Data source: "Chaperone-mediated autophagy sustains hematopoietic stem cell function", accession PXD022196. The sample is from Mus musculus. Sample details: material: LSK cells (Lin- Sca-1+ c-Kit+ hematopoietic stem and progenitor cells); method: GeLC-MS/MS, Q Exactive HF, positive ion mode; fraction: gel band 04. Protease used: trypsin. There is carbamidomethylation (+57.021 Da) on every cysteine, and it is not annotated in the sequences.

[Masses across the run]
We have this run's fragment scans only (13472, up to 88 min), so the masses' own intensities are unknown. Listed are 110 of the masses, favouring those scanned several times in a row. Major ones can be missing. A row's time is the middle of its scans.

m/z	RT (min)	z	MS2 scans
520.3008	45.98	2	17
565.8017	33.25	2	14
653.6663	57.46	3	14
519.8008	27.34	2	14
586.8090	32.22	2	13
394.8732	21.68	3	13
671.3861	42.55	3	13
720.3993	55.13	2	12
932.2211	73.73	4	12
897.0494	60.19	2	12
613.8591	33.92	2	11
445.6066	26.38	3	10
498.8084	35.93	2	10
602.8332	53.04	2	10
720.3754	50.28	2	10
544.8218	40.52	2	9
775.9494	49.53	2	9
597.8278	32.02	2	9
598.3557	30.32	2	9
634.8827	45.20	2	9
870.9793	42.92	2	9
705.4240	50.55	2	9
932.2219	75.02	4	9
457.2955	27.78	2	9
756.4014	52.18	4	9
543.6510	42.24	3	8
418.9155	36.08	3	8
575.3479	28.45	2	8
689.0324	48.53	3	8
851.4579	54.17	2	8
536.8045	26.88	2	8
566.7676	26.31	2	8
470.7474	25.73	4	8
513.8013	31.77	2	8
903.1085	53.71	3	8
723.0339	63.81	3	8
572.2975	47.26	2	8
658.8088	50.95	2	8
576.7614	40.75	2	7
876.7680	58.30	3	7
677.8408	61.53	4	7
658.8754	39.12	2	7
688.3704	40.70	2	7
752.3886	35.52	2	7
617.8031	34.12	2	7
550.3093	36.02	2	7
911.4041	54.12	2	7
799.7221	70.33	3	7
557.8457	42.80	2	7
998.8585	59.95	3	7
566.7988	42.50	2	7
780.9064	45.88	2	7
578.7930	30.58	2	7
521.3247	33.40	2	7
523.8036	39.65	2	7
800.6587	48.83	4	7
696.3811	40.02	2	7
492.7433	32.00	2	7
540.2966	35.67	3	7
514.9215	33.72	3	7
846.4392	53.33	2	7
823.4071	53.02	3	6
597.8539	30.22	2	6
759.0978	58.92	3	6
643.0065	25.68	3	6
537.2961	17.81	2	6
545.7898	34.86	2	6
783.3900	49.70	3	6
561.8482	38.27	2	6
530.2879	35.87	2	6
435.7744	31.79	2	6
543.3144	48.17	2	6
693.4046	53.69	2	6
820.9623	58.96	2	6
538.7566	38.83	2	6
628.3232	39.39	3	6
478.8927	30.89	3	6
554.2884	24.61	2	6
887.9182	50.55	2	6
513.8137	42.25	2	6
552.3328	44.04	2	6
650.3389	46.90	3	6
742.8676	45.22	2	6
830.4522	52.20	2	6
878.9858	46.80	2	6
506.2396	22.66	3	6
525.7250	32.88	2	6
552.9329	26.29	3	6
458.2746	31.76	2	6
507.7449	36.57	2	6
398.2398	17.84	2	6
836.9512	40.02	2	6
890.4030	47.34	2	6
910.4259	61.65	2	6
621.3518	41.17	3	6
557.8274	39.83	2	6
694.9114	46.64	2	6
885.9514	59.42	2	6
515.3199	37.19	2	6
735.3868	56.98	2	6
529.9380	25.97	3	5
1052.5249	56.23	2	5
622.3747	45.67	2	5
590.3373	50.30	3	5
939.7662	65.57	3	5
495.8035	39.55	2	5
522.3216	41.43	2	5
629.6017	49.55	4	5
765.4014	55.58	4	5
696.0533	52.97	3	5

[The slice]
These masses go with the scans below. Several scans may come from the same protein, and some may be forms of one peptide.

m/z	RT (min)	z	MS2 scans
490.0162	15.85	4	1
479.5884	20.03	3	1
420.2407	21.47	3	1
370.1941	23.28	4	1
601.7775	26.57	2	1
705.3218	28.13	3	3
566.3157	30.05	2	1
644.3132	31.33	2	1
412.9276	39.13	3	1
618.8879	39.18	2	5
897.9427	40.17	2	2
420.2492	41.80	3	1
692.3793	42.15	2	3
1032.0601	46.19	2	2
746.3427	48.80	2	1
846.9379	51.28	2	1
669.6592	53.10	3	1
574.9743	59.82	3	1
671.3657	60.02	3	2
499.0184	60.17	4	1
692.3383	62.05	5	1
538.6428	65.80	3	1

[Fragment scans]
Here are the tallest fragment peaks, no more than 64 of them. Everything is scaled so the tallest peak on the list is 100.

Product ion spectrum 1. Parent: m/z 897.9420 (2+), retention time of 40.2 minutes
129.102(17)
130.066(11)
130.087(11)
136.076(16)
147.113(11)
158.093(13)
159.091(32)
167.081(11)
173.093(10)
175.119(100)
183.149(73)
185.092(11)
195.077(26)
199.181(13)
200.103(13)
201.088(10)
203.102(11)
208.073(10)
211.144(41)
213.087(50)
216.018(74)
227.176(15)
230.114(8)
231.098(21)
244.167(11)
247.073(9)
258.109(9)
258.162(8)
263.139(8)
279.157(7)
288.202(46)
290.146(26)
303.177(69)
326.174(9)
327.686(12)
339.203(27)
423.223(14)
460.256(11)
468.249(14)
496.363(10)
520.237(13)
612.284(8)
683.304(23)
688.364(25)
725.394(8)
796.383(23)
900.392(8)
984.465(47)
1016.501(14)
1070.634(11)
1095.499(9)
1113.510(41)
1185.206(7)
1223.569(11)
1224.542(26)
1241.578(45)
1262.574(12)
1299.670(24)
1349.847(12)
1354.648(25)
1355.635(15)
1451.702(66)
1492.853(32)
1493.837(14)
Assignment: ETIPLQESTLYTEDR
Probability correct: 99%
Ion assignments: y1 at 175.119; y2 at 290.146; y4 at 520.237; y5 at 683.304; y6 at 796.383; y8 at 984.465; y9 at 1113.510; y11 at 1354.648; y12 at 1451.702; b2 at 231.098; y1-NH3 at 158.093; y9-H2O at 1095.499; y10-NH3 at 1224.542; y10-H2O++ at 612.284; b2-H2O at 213.087; b3-H2O at 326.174; b4-H2O at 423.223; a2 at 203.102; internal IP-CO at 183.149; internal IP at 211.144; internal QE-CO at 230.114; internal QE at 258.109; internal PLQ at 339.203; internal PLQE at 468.249; immonium Y at 136.076

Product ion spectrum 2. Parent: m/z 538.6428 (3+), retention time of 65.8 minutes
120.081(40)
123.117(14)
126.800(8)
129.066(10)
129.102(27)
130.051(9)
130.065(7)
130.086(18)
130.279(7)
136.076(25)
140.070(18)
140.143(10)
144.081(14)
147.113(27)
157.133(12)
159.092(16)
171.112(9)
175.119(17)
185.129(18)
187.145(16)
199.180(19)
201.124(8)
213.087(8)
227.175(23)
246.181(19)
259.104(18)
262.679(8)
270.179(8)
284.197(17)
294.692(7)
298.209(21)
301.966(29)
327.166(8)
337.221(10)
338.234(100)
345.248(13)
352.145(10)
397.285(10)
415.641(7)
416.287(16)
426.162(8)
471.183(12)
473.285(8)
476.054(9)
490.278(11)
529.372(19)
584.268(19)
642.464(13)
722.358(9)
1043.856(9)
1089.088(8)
Assignment: ETSGNLEQLLLAVVK
Probability correct: 90%
Ion assignments: y1 at 147.113; y2 at 246.181; y3 at 345.248; y4 at 416.287; y5 at 529.372; y6 at 642.464; y1-H2O at 129.102; y1-NH3 at 130.086; b2-H2O at 213.087; b5-H2O at 471.183; b6-H2O at 584.268; internal SGN at 259.104; internal AVV at 270.179; internal LAV at 284.197

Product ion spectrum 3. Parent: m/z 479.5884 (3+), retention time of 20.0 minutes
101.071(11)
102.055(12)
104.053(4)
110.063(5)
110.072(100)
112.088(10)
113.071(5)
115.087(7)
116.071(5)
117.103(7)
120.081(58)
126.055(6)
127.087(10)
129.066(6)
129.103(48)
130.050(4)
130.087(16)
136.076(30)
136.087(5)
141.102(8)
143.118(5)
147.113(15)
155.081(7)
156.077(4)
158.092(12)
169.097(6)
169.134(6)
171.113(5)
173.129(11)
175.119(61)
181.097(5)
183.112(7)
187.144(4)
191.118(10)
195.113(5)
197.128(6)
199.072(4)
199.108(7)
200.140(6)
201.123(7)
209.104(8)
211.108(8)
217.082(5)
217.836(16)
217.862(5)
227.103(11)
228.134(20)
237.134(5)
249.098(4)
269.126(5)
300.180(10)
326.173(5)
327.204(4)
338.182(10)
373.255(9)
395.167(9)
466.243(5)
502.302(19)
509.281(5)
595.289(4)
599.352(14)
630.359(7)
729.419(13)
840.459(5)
Assignment: TVHAGEVGSPEVVR
Probability correct: 99%
Ion assignments: y1 at 175.119; y3 at 373.255; y4 at 502.302; y5 at 599.352; y5++ at 300.180; b2 at 201.123; b3 at 338.182; b5 at 466.243; b6 at 595.289; y1-NH3 at 158.092; b2-H2O at 183.112; a2 at 173.129; internal PEV at 326.173; internal HAGE at 395.167; immonium E at 102.055; immonium H at 110.072; immonium R-NH3 at 112.088

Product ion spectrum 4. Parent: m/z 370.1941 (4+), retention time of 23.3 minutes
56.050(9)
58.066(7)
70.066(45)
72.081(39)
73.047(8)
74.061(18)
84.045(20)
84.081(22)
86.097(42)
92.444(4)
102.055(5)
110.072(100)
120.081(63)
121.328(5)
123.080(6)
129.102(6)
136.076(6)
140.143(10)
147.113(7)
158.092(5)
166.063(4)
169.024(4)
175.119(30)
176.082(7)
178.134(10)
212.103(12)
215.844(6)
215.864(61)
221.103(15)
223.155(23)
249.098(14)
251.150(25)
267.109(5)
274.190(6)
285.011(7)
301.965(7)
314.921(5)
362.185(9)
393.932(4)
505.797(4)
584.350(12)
Assignment: HLETFEHPNVVR
Probability correct: 90%
Ion assignments: y1 at 175.119; y2 at 274.190; y5 at 584.350; b2 at 251.150; y1-NH3 at 158.092; b3-H2O at 362.185; a2 at 223.155; internal PN at 212.103; internal EH-H2O at 249.098; internal EH at 267.109; immonium P at 70.066; immonium V at 72.081; immonium T at 74.061; immonium E-H2O at 84.045; immonium L/I at 86.097; immonium E at 102.055; immonium H at 110.072; immonium F at 120.081

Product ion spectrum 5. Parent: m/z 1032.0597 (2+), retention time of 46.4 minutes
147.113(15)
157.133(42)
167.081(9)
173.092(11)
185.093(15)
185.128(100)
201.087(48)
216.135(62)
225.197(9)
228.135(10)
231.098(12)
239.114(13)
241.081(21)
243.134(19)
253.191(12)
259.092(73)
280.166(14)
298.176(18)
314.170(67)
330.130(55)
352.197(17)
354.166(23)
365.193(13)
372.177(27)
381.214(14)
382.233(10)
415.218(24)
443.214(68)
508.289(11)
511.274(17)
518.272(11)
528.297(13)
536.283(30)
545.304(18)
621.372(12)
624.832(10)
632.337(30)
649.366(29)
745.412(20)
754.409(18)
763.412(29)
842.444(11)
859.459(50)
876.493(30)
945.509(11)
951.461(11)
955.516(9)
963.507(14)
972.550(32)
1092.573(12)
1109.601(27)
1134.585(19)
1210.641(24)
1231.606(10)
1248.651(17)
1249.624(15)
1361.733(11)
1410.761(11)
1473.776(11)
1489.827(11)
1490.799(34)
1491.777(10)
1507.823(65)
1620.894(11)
Assignment: LAEELPSLTHLNLSGNNLK
Probability correct: 99%
Ion assignments: y1 at 147.113; y5 at 545.304; y6 at 632.337; y7 at 745.412; y8 at 859.459; y9 at 972.550; y10 at 1109.601; y11 at 1210.641; y13 at 1410.761; y14 at 1507.823; y14++ at 754.409; y15 at 1620.894; b2 at 185.128; b3 at 314.170; b4 at 443.214; y8-NH3 at 842.444; y9-NH3 at 955.516; y10-NH3 at 1092.573; y14-H2O at 1489.827; y14-NH3 at 1490.799; a2 at 157.133; a4 at 415.218; internal PS-H2O at 167.081; internal AE-CO at 173.092; internal PS at 185.093; internal AE at 201.087; internal LN at 228.135; internal EE-CO at 231.098; internal TH at 239.114; internal EE-H2O at 241.081; internal EL at 243.134; internal EE at 259.092; internal LPS-H2O at 280.166; internal LPS at 298.176; internal AEE at 330.130; internal LTH at 352.197; internal EEL-H2O at 354.166; internal HLN at 365.193; internal EEL at 372.177; internal PSLTH at 536.283; internal PSLTHL at 649.366

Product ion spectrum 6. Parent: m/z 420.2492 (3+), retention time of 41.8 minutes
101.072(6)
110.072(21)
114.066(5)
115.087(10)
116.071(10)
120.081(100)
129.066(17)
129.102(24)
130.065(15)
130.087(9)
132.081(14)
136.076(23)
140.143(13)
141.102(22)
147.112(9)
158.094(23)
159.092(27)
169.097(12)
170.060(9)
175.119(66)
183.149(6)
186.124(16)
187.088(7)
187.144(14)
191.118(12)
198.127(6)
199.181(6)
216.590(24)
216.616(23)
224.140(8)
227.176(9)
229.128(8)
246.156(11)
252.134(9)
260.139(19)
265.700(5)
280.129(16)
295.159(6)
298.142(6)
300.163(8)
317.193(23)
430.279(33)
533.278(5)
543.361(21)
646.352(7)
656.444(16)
Assignment: KMKEIQAIAAR
Probability correct: 99%
Ion assignments: y1 at 175.119; y2 at 246.156; y3 at 317.193; y4 at 430.279; b2 at 260.139; y1-NH3 at 158.094; y2-NH3 at 229.128; y3-NH3 at 300.163; immonium Q at 101.072

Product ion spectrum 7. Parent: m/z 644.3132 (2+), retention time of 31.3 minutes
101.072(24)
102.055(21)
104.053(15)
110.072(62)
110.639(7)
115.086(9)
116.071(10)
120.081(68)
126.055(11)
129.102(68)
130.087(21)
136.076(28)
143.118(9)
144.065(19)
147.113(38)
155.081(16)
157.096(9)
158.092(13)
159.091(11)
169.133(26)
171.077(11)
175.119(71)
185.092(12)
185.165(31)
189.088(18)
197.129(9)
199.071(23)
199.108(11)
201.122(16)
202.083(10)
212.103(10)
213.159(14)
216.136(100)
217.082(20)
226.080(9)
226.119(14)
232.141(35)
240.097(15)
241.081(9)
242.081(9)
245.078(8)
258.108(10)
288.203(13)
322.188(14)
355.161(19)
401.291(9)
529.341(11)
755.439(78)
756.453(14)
Assignment: DTSNDPEQLLR
Probability correct: 99%
Ion assignments: y1 at 175.119; y2 at 288.203; y3 at 401.291; y4 at 529.341; y6 at 755.439; b2 at 217.082; y1-NH3 at 158.092; b2-H2O at 199.071; a2 at 189.088; internal PEQ at 355.161; immonium Q at 101.072; immonium E at 102.055

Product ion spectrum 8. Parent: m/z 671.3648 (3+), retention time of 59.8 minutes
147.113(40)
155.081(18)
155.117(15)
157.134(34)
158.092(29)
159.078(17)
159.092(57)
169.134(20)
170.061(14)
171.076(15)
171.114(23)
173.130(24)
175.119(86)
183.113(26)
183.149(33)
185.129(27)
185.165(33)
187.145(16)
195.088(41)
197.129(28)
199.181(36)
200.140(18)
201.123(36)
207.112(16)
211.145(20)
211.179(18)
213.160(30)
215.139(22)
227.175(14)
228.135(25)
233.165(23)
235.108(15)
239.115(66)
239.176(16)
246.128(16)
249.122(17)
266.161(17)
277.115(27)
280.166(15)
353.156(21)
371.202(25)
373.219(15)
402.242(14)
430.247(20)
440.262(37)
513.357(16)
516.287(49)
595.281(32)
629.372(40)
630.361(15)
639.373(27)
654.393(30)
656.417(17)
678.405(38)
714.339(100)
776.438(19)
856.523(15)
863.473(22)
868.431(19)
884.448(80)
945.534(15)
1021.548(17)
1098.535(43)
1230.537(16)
Assignment: RVDVEDLGVDFLTIVGHK
Probability correct: 90%
Ion assignments: y1 at 147.113; y4 at 440.262; y6 at 654.393; b3 at 371.202; b6 at 714.339; b8 at 884.448; b10 at 1098.535; y2-H2O at 266.161

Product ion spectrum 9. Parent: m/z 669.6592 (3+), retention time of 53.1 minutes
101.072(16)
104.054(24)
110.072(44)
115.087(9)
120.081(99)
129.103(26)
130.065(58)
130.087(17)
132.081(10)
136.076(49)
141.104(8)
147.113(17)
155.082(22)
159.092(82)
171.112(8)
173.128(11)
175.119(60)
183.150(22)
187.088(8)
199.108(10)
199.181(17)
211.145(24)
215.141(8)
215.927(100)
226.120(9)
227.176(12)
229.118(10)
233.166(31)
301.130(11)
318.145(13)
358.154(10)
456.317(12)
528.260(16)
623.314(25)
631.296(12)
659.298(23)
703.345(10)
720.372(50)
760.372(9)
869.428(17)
Assignment: AVYHGMPLMWTPGYLDR
Probability correct: 90%
Ion assignments: y1 at 175.119; y5 at 623.314; y6 at 720.372; b2 at 171.112; b5 at 528.260; b6 at 659.298; b8 at 869.428; y6-NH3 at 703.345; y13-NH3++ at 760.372; internal PG at 155.082; internal PL-CO at 183.150; internal TP at 199.108; internal PL at 211.145; internal LD at 229.118; internal YH at 301.130; internal PGY at 318.145; internal YHG at 358.154; immonium M at 104.054; immonium H at 110.072; immonium Y at 136.076; immonium W at 159.092

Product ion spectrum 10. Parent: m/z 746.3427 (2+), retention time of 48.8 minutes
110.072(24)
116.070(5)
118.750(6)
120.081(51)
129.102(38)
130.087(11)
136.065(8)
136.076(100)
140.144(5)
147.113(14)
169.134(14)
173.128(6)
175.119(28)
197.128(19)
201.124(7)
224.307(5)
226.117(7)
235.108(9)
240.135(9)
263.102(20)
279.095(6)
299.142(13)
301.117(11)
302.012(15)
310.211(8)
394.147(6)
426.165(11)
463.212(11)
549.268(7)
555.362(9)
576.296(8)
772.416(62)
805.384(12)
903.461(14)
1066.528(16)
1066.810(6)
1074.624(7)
Assignment: FDYYMPVIAGCR
Probability correct: 99%
Ion assignments: y1 at 175.119; y4 at 463.212; y5 at 576.296; y7 at 772.416; y8 at 903.461; y9 at 1066.528; b2 at 263.102; b3 at 426.165; a2 at 235.108; internal PV-CO at 169.134; internal PV at 197.128; internal PVI at 310.211; immonium F at 120.081; immonium Y at 136.076

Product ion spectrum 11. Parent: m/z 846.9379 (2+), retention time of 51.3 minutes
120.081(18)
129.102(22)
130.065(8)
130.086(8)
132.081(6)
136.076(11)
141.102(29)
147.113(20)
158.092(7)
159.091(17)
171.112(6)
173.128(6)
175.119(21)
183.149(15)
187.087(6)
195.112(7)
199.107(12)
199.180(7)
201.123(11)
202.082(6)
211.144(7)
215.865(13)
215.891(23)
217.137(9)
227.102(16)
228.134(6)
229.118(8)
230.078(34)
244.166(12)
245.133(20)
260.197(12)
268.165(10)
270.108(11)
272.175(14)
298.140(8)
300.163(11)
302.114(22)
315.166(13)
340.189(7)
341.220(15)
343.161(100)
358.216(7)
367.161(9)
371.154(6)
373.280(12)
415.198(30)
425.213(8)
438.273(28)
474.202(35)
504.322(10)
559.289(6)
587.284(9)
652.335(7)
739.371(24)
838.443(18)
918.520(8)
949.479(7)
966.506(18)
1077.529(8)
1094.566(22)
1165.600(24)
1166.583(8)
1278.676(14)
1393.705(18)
Assignment: IWDLAQQVSLNSYR
Probability correct: 99%
Ion assignments: y1 at 175.119; y3 at 425.213; y5 at 652.335; y6 at 739.371; y7 at 838.443; y8 at 966.506; y9 at 1094.566; y10 at 1165.600; y11 at 1278.676; y12 at 1393.705; b3 at 415.198; y1-NH3 at 158.092; y8-NH3 at 949.479; y9-NH3 at 1077.529; a2 at 272.175; internal QVS at 315.166; immonium Y at 136.076; immonium W at 159.091

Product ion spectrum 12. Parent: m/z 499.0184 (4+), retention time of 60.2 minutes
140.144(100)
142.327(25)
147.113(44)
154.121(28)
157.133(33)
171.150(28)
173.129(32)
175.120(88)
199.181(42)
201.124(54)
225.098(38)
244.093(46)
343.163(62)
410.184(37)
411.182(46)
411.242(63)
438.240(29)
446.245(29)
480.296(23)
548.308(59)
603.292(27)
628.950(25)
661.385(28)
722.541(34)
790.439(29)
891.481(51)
Assignment: QDVIYELIQTELHHVR
Probability correct: 99%
Ion assignments: y1 at 175.120; y3 at 411.242; y4 at 548.308; y5 at 661.385; y6 at 790.439; y7 at 891.481; y7++ at 446.245; b2 at 244.093; b3 at 343.163; b4-H2O at 438.240

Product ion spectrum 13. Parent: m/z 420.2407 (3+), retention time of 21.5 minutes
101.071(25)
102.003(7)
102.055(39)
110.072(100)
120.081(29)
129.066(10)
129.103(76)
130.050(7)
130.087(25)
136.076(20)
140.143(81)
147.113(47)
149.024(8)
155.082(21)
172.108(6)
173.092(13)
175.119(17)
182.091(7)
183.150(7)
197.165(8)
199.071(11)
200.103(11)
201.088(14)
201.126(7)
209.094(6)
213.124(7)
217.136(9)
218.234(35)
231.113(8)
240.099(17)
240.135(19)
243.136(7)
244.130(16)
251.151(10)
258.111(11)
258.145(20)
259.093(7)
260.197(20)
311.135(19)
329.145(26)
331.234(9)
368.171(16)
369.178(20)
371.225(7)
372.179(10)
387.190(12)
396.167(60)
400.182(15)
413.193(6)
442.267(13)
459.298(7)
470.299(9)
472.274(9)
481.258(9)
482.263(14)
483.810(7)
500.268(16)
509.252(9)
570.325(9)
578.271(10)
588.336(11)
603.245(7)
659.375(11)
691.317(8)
Assignment: KEELVAEQAIK selected as M+1
Probability correct: 90%
Could also be: EKITEMPGIIK (5%)
Ion assignments under the best match: y1 at 147.113; y2 at 260.197; y3 at 331.234; y4 at 459.298; y5 at 588.336; y6 at 659.375; b2 at 258.145; b3 at 387.190; b4 at 500.268; y1-H2O at 129.103; y1-NH3 at 130.087; y4-NH3 at 442.267; y5-H2O at 570.325; b2-H2O at 240.135; b3-H2O at 369.178; b4-H2O at 482.263; a4 at 472.274; internal AEQ-H2O at 311.135; internal AEQ at 329.145; internal EEL at 372.179; internal AEQA at 400.182; immonium Q at 101.071; immonium E at 102.055

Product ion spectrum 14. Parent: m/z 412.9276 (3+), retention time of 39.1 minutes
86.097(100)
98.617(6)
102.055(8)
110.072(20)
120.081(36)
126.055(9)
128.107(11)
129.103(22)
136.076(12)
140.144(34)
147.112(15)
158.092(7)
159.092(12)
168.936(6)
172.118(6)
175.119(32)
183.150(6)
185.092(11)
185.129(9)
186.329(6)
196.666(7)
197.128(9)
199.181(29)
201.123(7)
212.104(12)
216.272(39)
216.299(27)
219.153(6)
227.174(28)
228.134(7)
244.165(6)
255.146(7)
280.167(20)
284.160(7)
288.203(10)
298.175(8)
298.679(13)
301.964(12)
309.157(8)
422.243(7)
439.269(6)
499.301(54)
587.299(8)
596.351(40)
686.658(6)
Assignment: ILITTVPPNLR
Probability correct: 99%
Ion assignments: y1 at 175.119; y2 at 288.203; y4 at 499.301; y5 at 596.351; y5++ at 298.679; b2 at 227.174; y1-NH3 at 158.092; a2 at 199.181; internal VP at 197.128; internal TV at 201.123; internal PN at 212.104; internal NL at 228.134; internal TVP-H2O at 280.167; internal TVP at 298.175; internal PPN at 309.157; internal PPNL at 422.243; immonium L/I at 86.097

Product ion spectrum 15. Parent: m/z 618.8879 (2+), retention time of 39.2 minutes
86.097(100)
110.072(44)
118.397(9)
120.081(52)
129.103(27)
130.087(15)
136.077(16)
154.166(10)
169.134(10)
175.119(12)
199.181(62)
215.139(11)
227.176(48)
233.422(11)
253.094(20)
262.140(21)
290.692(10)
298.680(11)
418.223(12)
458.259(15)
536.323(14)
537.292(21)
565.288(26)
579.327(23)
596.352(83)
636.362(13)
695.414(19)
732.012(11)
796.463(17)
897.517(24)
Same neutral mass as scan 14, in a different charge state and at about the same time. Shared peaks include that scan's b2, y1, y5 and y5++.
Assignment: ILITTVPPNLR
Probability correct: 99%
Ion assignments: y1 at 175.119; y5 at 596.352; y5++ at 298.680; y6 at 695.414; y7 at 796.463; y8 at 897.517; b2 at 227.176; y5-NH3 at 579.327; a2 at 199.181; internal IT at 215.139; immonium L/I at 86.097

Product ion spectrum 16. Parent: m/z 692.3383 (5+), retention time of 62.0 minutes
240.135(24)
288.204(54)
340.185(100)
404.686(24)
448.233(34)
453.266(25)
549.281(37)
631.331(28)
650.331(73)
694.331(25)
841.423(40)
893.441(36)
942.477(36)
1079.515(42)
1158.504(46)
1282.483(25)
Assignment: YPIEHGIITNWDDMEKIWHHTFYNELR
Probability correct: 60%
Could also be: another sequence or form (40%)
Ion assignments: y2 at 288.204; y6 at 841.423; y7 at 942.477; y8 at 1079.515; internal PIE at 340.185

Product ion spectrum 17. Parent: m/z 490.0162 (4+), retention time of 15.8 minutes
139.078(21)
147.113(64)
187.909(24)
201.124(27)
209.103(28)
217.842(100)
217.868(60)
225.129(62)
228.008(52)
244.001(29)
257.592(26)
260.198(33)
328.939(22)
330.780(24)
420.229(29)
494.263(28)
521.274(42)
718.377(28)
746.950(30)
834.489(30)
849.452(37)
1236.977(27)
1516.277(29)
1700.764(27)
Assignment: KVEHGALVHHAGTVTCLK
Probability correct: 90%
Ion assignments: y1 at 147.113; y2 at 260.198; y3 at 420.229; y4 at 521.274; y8 at 849.452; b8 at 834.489

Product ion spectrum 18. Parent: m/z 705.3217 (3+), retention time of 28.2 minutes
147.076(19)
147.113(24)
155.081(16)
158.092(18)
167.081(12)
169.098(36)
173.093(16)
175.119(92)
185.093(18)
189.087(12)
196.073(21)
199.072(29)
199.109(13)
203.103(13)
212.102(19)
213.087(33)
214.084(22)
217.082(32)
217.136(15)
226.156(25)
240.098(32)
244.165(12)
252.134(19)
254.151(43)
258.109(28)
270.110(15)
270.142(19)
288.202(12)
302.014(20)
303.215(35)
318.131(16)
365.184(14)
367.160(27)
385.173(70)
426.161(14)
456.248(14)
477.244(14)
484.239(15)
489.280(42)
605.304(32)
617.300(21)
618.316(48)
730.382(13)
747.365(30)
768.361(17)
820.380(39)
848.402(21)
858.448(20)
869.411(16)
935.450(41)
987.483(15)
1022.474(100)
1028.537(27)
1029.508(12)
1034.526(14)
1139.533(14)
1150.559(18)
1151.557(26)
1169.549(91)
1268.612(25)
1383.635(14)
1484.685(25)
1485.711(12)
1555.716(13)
Assignment: GSSETPATDVFSSTEEGEKR
Probability correct: 99%
Ion assignments: y1 at 175.119; y2 at 303.215; y4 at 489.280; y5 at 618.316; y6 at 747.365; y7 at 848.402; y8 at 935.450; y9 at 1022.474; y10 at 1169.549; y11 at 1268.612; y12 at 1383.635; y13 at 1484.685; y14 at 1555.716; y1-NH3 at 158.092; y6-H2O++ at 365.184; b3-H2O at 214.084; internal SET at 318.131; internal PATD at 385.173; internal PATDV at 484.239

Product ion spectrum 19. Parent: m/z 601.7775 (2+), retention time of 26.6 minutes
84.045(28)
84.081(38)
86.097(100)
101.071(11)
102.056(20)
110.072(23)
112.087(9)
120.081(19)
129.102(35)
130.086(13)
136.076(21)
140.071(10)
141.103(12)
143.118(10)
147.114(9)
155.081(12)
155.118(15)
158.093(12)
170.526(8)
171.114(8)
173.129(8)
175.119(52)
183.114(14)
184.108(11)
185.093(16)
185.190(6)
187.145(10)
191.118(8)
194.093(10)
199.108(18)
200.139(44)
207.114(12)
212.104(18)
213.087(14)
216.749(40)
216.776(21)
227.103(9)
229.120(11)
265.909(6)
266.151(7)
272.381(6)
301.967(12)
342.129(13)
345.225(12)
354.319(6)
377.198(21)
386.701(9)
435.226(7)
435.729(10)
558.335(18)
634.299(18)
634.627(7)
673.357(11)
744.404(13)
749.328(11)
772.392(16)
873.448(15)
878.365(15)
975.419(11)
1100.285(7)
Assignment: NIPEDAADMAR
Probability correct: 99%
Ion assignments: y1 at 175.119; y3 at 377.198; y6 at 634.299; y7 at 749.328; y8 at 878.365; y9 at 975.419; y1-NH3 at 158.093; a2 at 200.139; internal PED at 342.129; immonium E-H2O at 84.045; immonium L/I at 86.097; immonium E at 102.056; immonium R-NH3 at 112.087

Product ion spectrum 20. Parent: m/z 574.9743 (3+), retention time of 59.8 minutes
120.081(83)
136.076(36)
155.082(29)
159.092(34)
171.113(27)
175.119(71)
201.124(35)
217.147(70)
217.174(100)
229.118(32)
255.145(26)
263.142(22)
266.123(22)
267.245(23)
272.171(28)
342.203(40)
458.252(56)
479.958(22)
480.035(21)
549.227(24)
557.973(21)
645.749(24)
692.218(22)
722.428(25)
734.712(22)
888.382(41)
Assignment: ILDIIGLPGEEDWPR
Probability correct: 90%
Ion assignments: y1 at 175.119; y2 at 272.171; y3 at 458.252; y7 at 888.382; b3 at 342.203; y2-NH3 at 255.145; immonium W at 159.092

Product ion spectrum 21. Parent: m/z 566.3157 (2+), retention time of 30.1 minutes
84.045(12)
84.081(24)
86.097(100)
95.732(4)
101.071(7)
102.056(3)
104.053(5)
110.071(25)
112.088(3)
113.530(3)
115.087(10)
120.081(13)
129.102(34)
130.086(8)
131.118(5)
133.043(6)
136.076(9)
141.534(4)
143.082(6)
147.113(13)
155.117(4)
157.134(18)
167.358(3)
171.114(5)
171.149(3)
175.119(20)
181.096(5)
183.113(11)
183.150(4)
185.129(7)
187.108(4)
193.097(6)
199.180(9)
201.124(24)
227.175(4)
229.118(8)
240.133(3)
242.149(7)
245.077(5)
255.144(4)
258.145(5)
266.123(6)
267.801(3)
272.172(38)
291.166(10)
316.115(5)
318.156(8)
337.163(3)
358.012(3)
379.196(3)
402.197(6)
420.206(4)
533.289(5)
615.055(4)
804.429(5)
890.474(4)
Assignment: EVVSAIIESGK
Probability correct: 60%
Could also be: another sequence or form (40%)
Ion assignments: y1 at 147.113; y3 at 291.166; y4 at 420.206; y5 at 533.289; b2 at 229.118; y1-H2O at 129.102; y1-NH3 at 130.086; y2-NH3 at 187.108; y4-H2O at 402.197; y5-H2O++ at 258.145; a1 at 102.056; a2 at 201.124; immonium E-H2O at 84.045; immonium K-NH3 at 84.081; immonium L/I at 86.097

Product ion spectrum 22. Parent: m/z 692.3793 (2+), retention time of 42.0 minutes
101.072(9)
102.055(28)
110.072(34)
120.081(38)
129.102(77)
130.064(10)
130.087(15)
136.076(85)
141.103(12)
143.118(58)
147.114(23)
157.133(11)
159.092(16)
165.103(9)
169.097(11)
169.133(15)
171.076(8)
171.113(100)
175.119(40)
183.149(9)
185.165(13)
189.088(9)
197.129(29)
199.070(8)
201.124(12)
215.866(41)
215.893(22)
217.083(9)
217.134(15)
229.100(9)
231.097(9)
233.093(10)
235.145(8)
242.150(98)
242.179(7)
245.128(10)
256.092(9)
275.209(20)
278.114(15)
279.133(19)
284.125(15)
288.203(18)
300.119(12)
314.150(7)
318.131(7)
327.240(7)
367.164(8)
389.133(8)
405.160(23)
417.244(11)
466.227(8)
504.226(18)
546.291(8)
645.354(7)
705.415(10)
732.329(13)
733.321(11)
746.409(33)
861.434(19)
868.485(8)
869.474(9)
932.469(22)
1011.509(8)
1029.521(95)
Assignment: GIALPADTVEELR
Probability correct: 99%
Ion assignments: y1 at 175.119; y2 at 288.203; y3 at 417.244; y4 at 546.291; y5 at 645.354; y6 at 746.409; y7 at 861.434; y8 at 932.469; y9 at 1029.521; b2 at 171.113; b3 at 242.150; y9-H2O at 1011.509; a2 at 143.118; internal PAD at 284.125; immonium E at 102.055

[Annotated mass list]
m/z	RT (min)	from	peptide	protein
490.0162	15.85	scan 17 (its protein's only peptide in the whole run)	KVEHGALVHHAGTVTCLK	Pak1ip1 (rests on one peptide)
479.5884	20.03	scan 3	TVHAGEVGSPEVVR	Ada
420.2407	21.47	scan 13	KEELVAEQAIK selected as M+1	Bzw1 (or a close relative)
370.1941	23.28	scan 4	HLETFEHPNVVR	Cdk6
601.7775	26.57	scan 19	NIPEDAADMAR	Atic
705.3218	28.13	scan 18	GSSETPATDVFSSTEEGEKR	Psmd12
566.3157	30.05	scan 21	EVVSAIIESGK (uncertain)	-
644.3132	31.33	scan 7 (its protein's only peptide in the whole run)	DTSNDPEQLLR	Otulin (rests on one peptide)
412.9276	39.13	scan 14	ILITTVPPNLR	Ilf2
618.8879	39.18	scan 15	ILITTVPPNLR	Ilf2
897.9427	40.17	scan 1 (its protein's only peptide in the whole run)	ETIPLQESTLYTEDR	Ppt1 (rests on one peptide)
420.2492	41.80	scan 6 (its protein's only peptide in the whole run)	KMKEIQAIAAR	Lamb3 (rests on one peptide)
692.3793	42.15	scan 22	GIALPADTVEELR	Ada
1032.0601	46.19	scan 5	LAEELPSLTHLNLSGNNLK	Anp32b
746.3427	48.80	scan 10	FDYYMPVIAGCR	Ada
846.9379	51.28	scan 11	IWDLAQQVSLNSYR	Wdr77
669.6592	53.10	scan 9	AVYHGMPLMWTPGYLDR	Mrps27
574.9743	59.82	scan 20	ILDIIGLPGEEDWPR	Cdk6
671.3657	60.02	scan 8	RVDVEDLGVDFLTIVGHK	Scly
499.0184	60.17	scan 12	QDVIYELIQTELHHVR	Arhgef2
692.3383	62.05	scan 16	YPIEHGIITNWDDMEKIWHHTFYNELR (uncertain)	-
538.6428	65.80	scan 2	ETSGNLEQLLLAVVK	Anxa5

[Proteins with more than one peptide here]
- Scans 3, 10 and 22: 3 peptides of Adenosine deaminase (Ada, P03958). These scans cover residues 35-47, 65-76 and 212-225 of its 352 residues.
- Scans 4 and 20: 2 peptides of Cyclin-dependent kinase 6 (Cdk6, Q64261). These scans cover residues 67-78 and 231-245 of its 326 residues.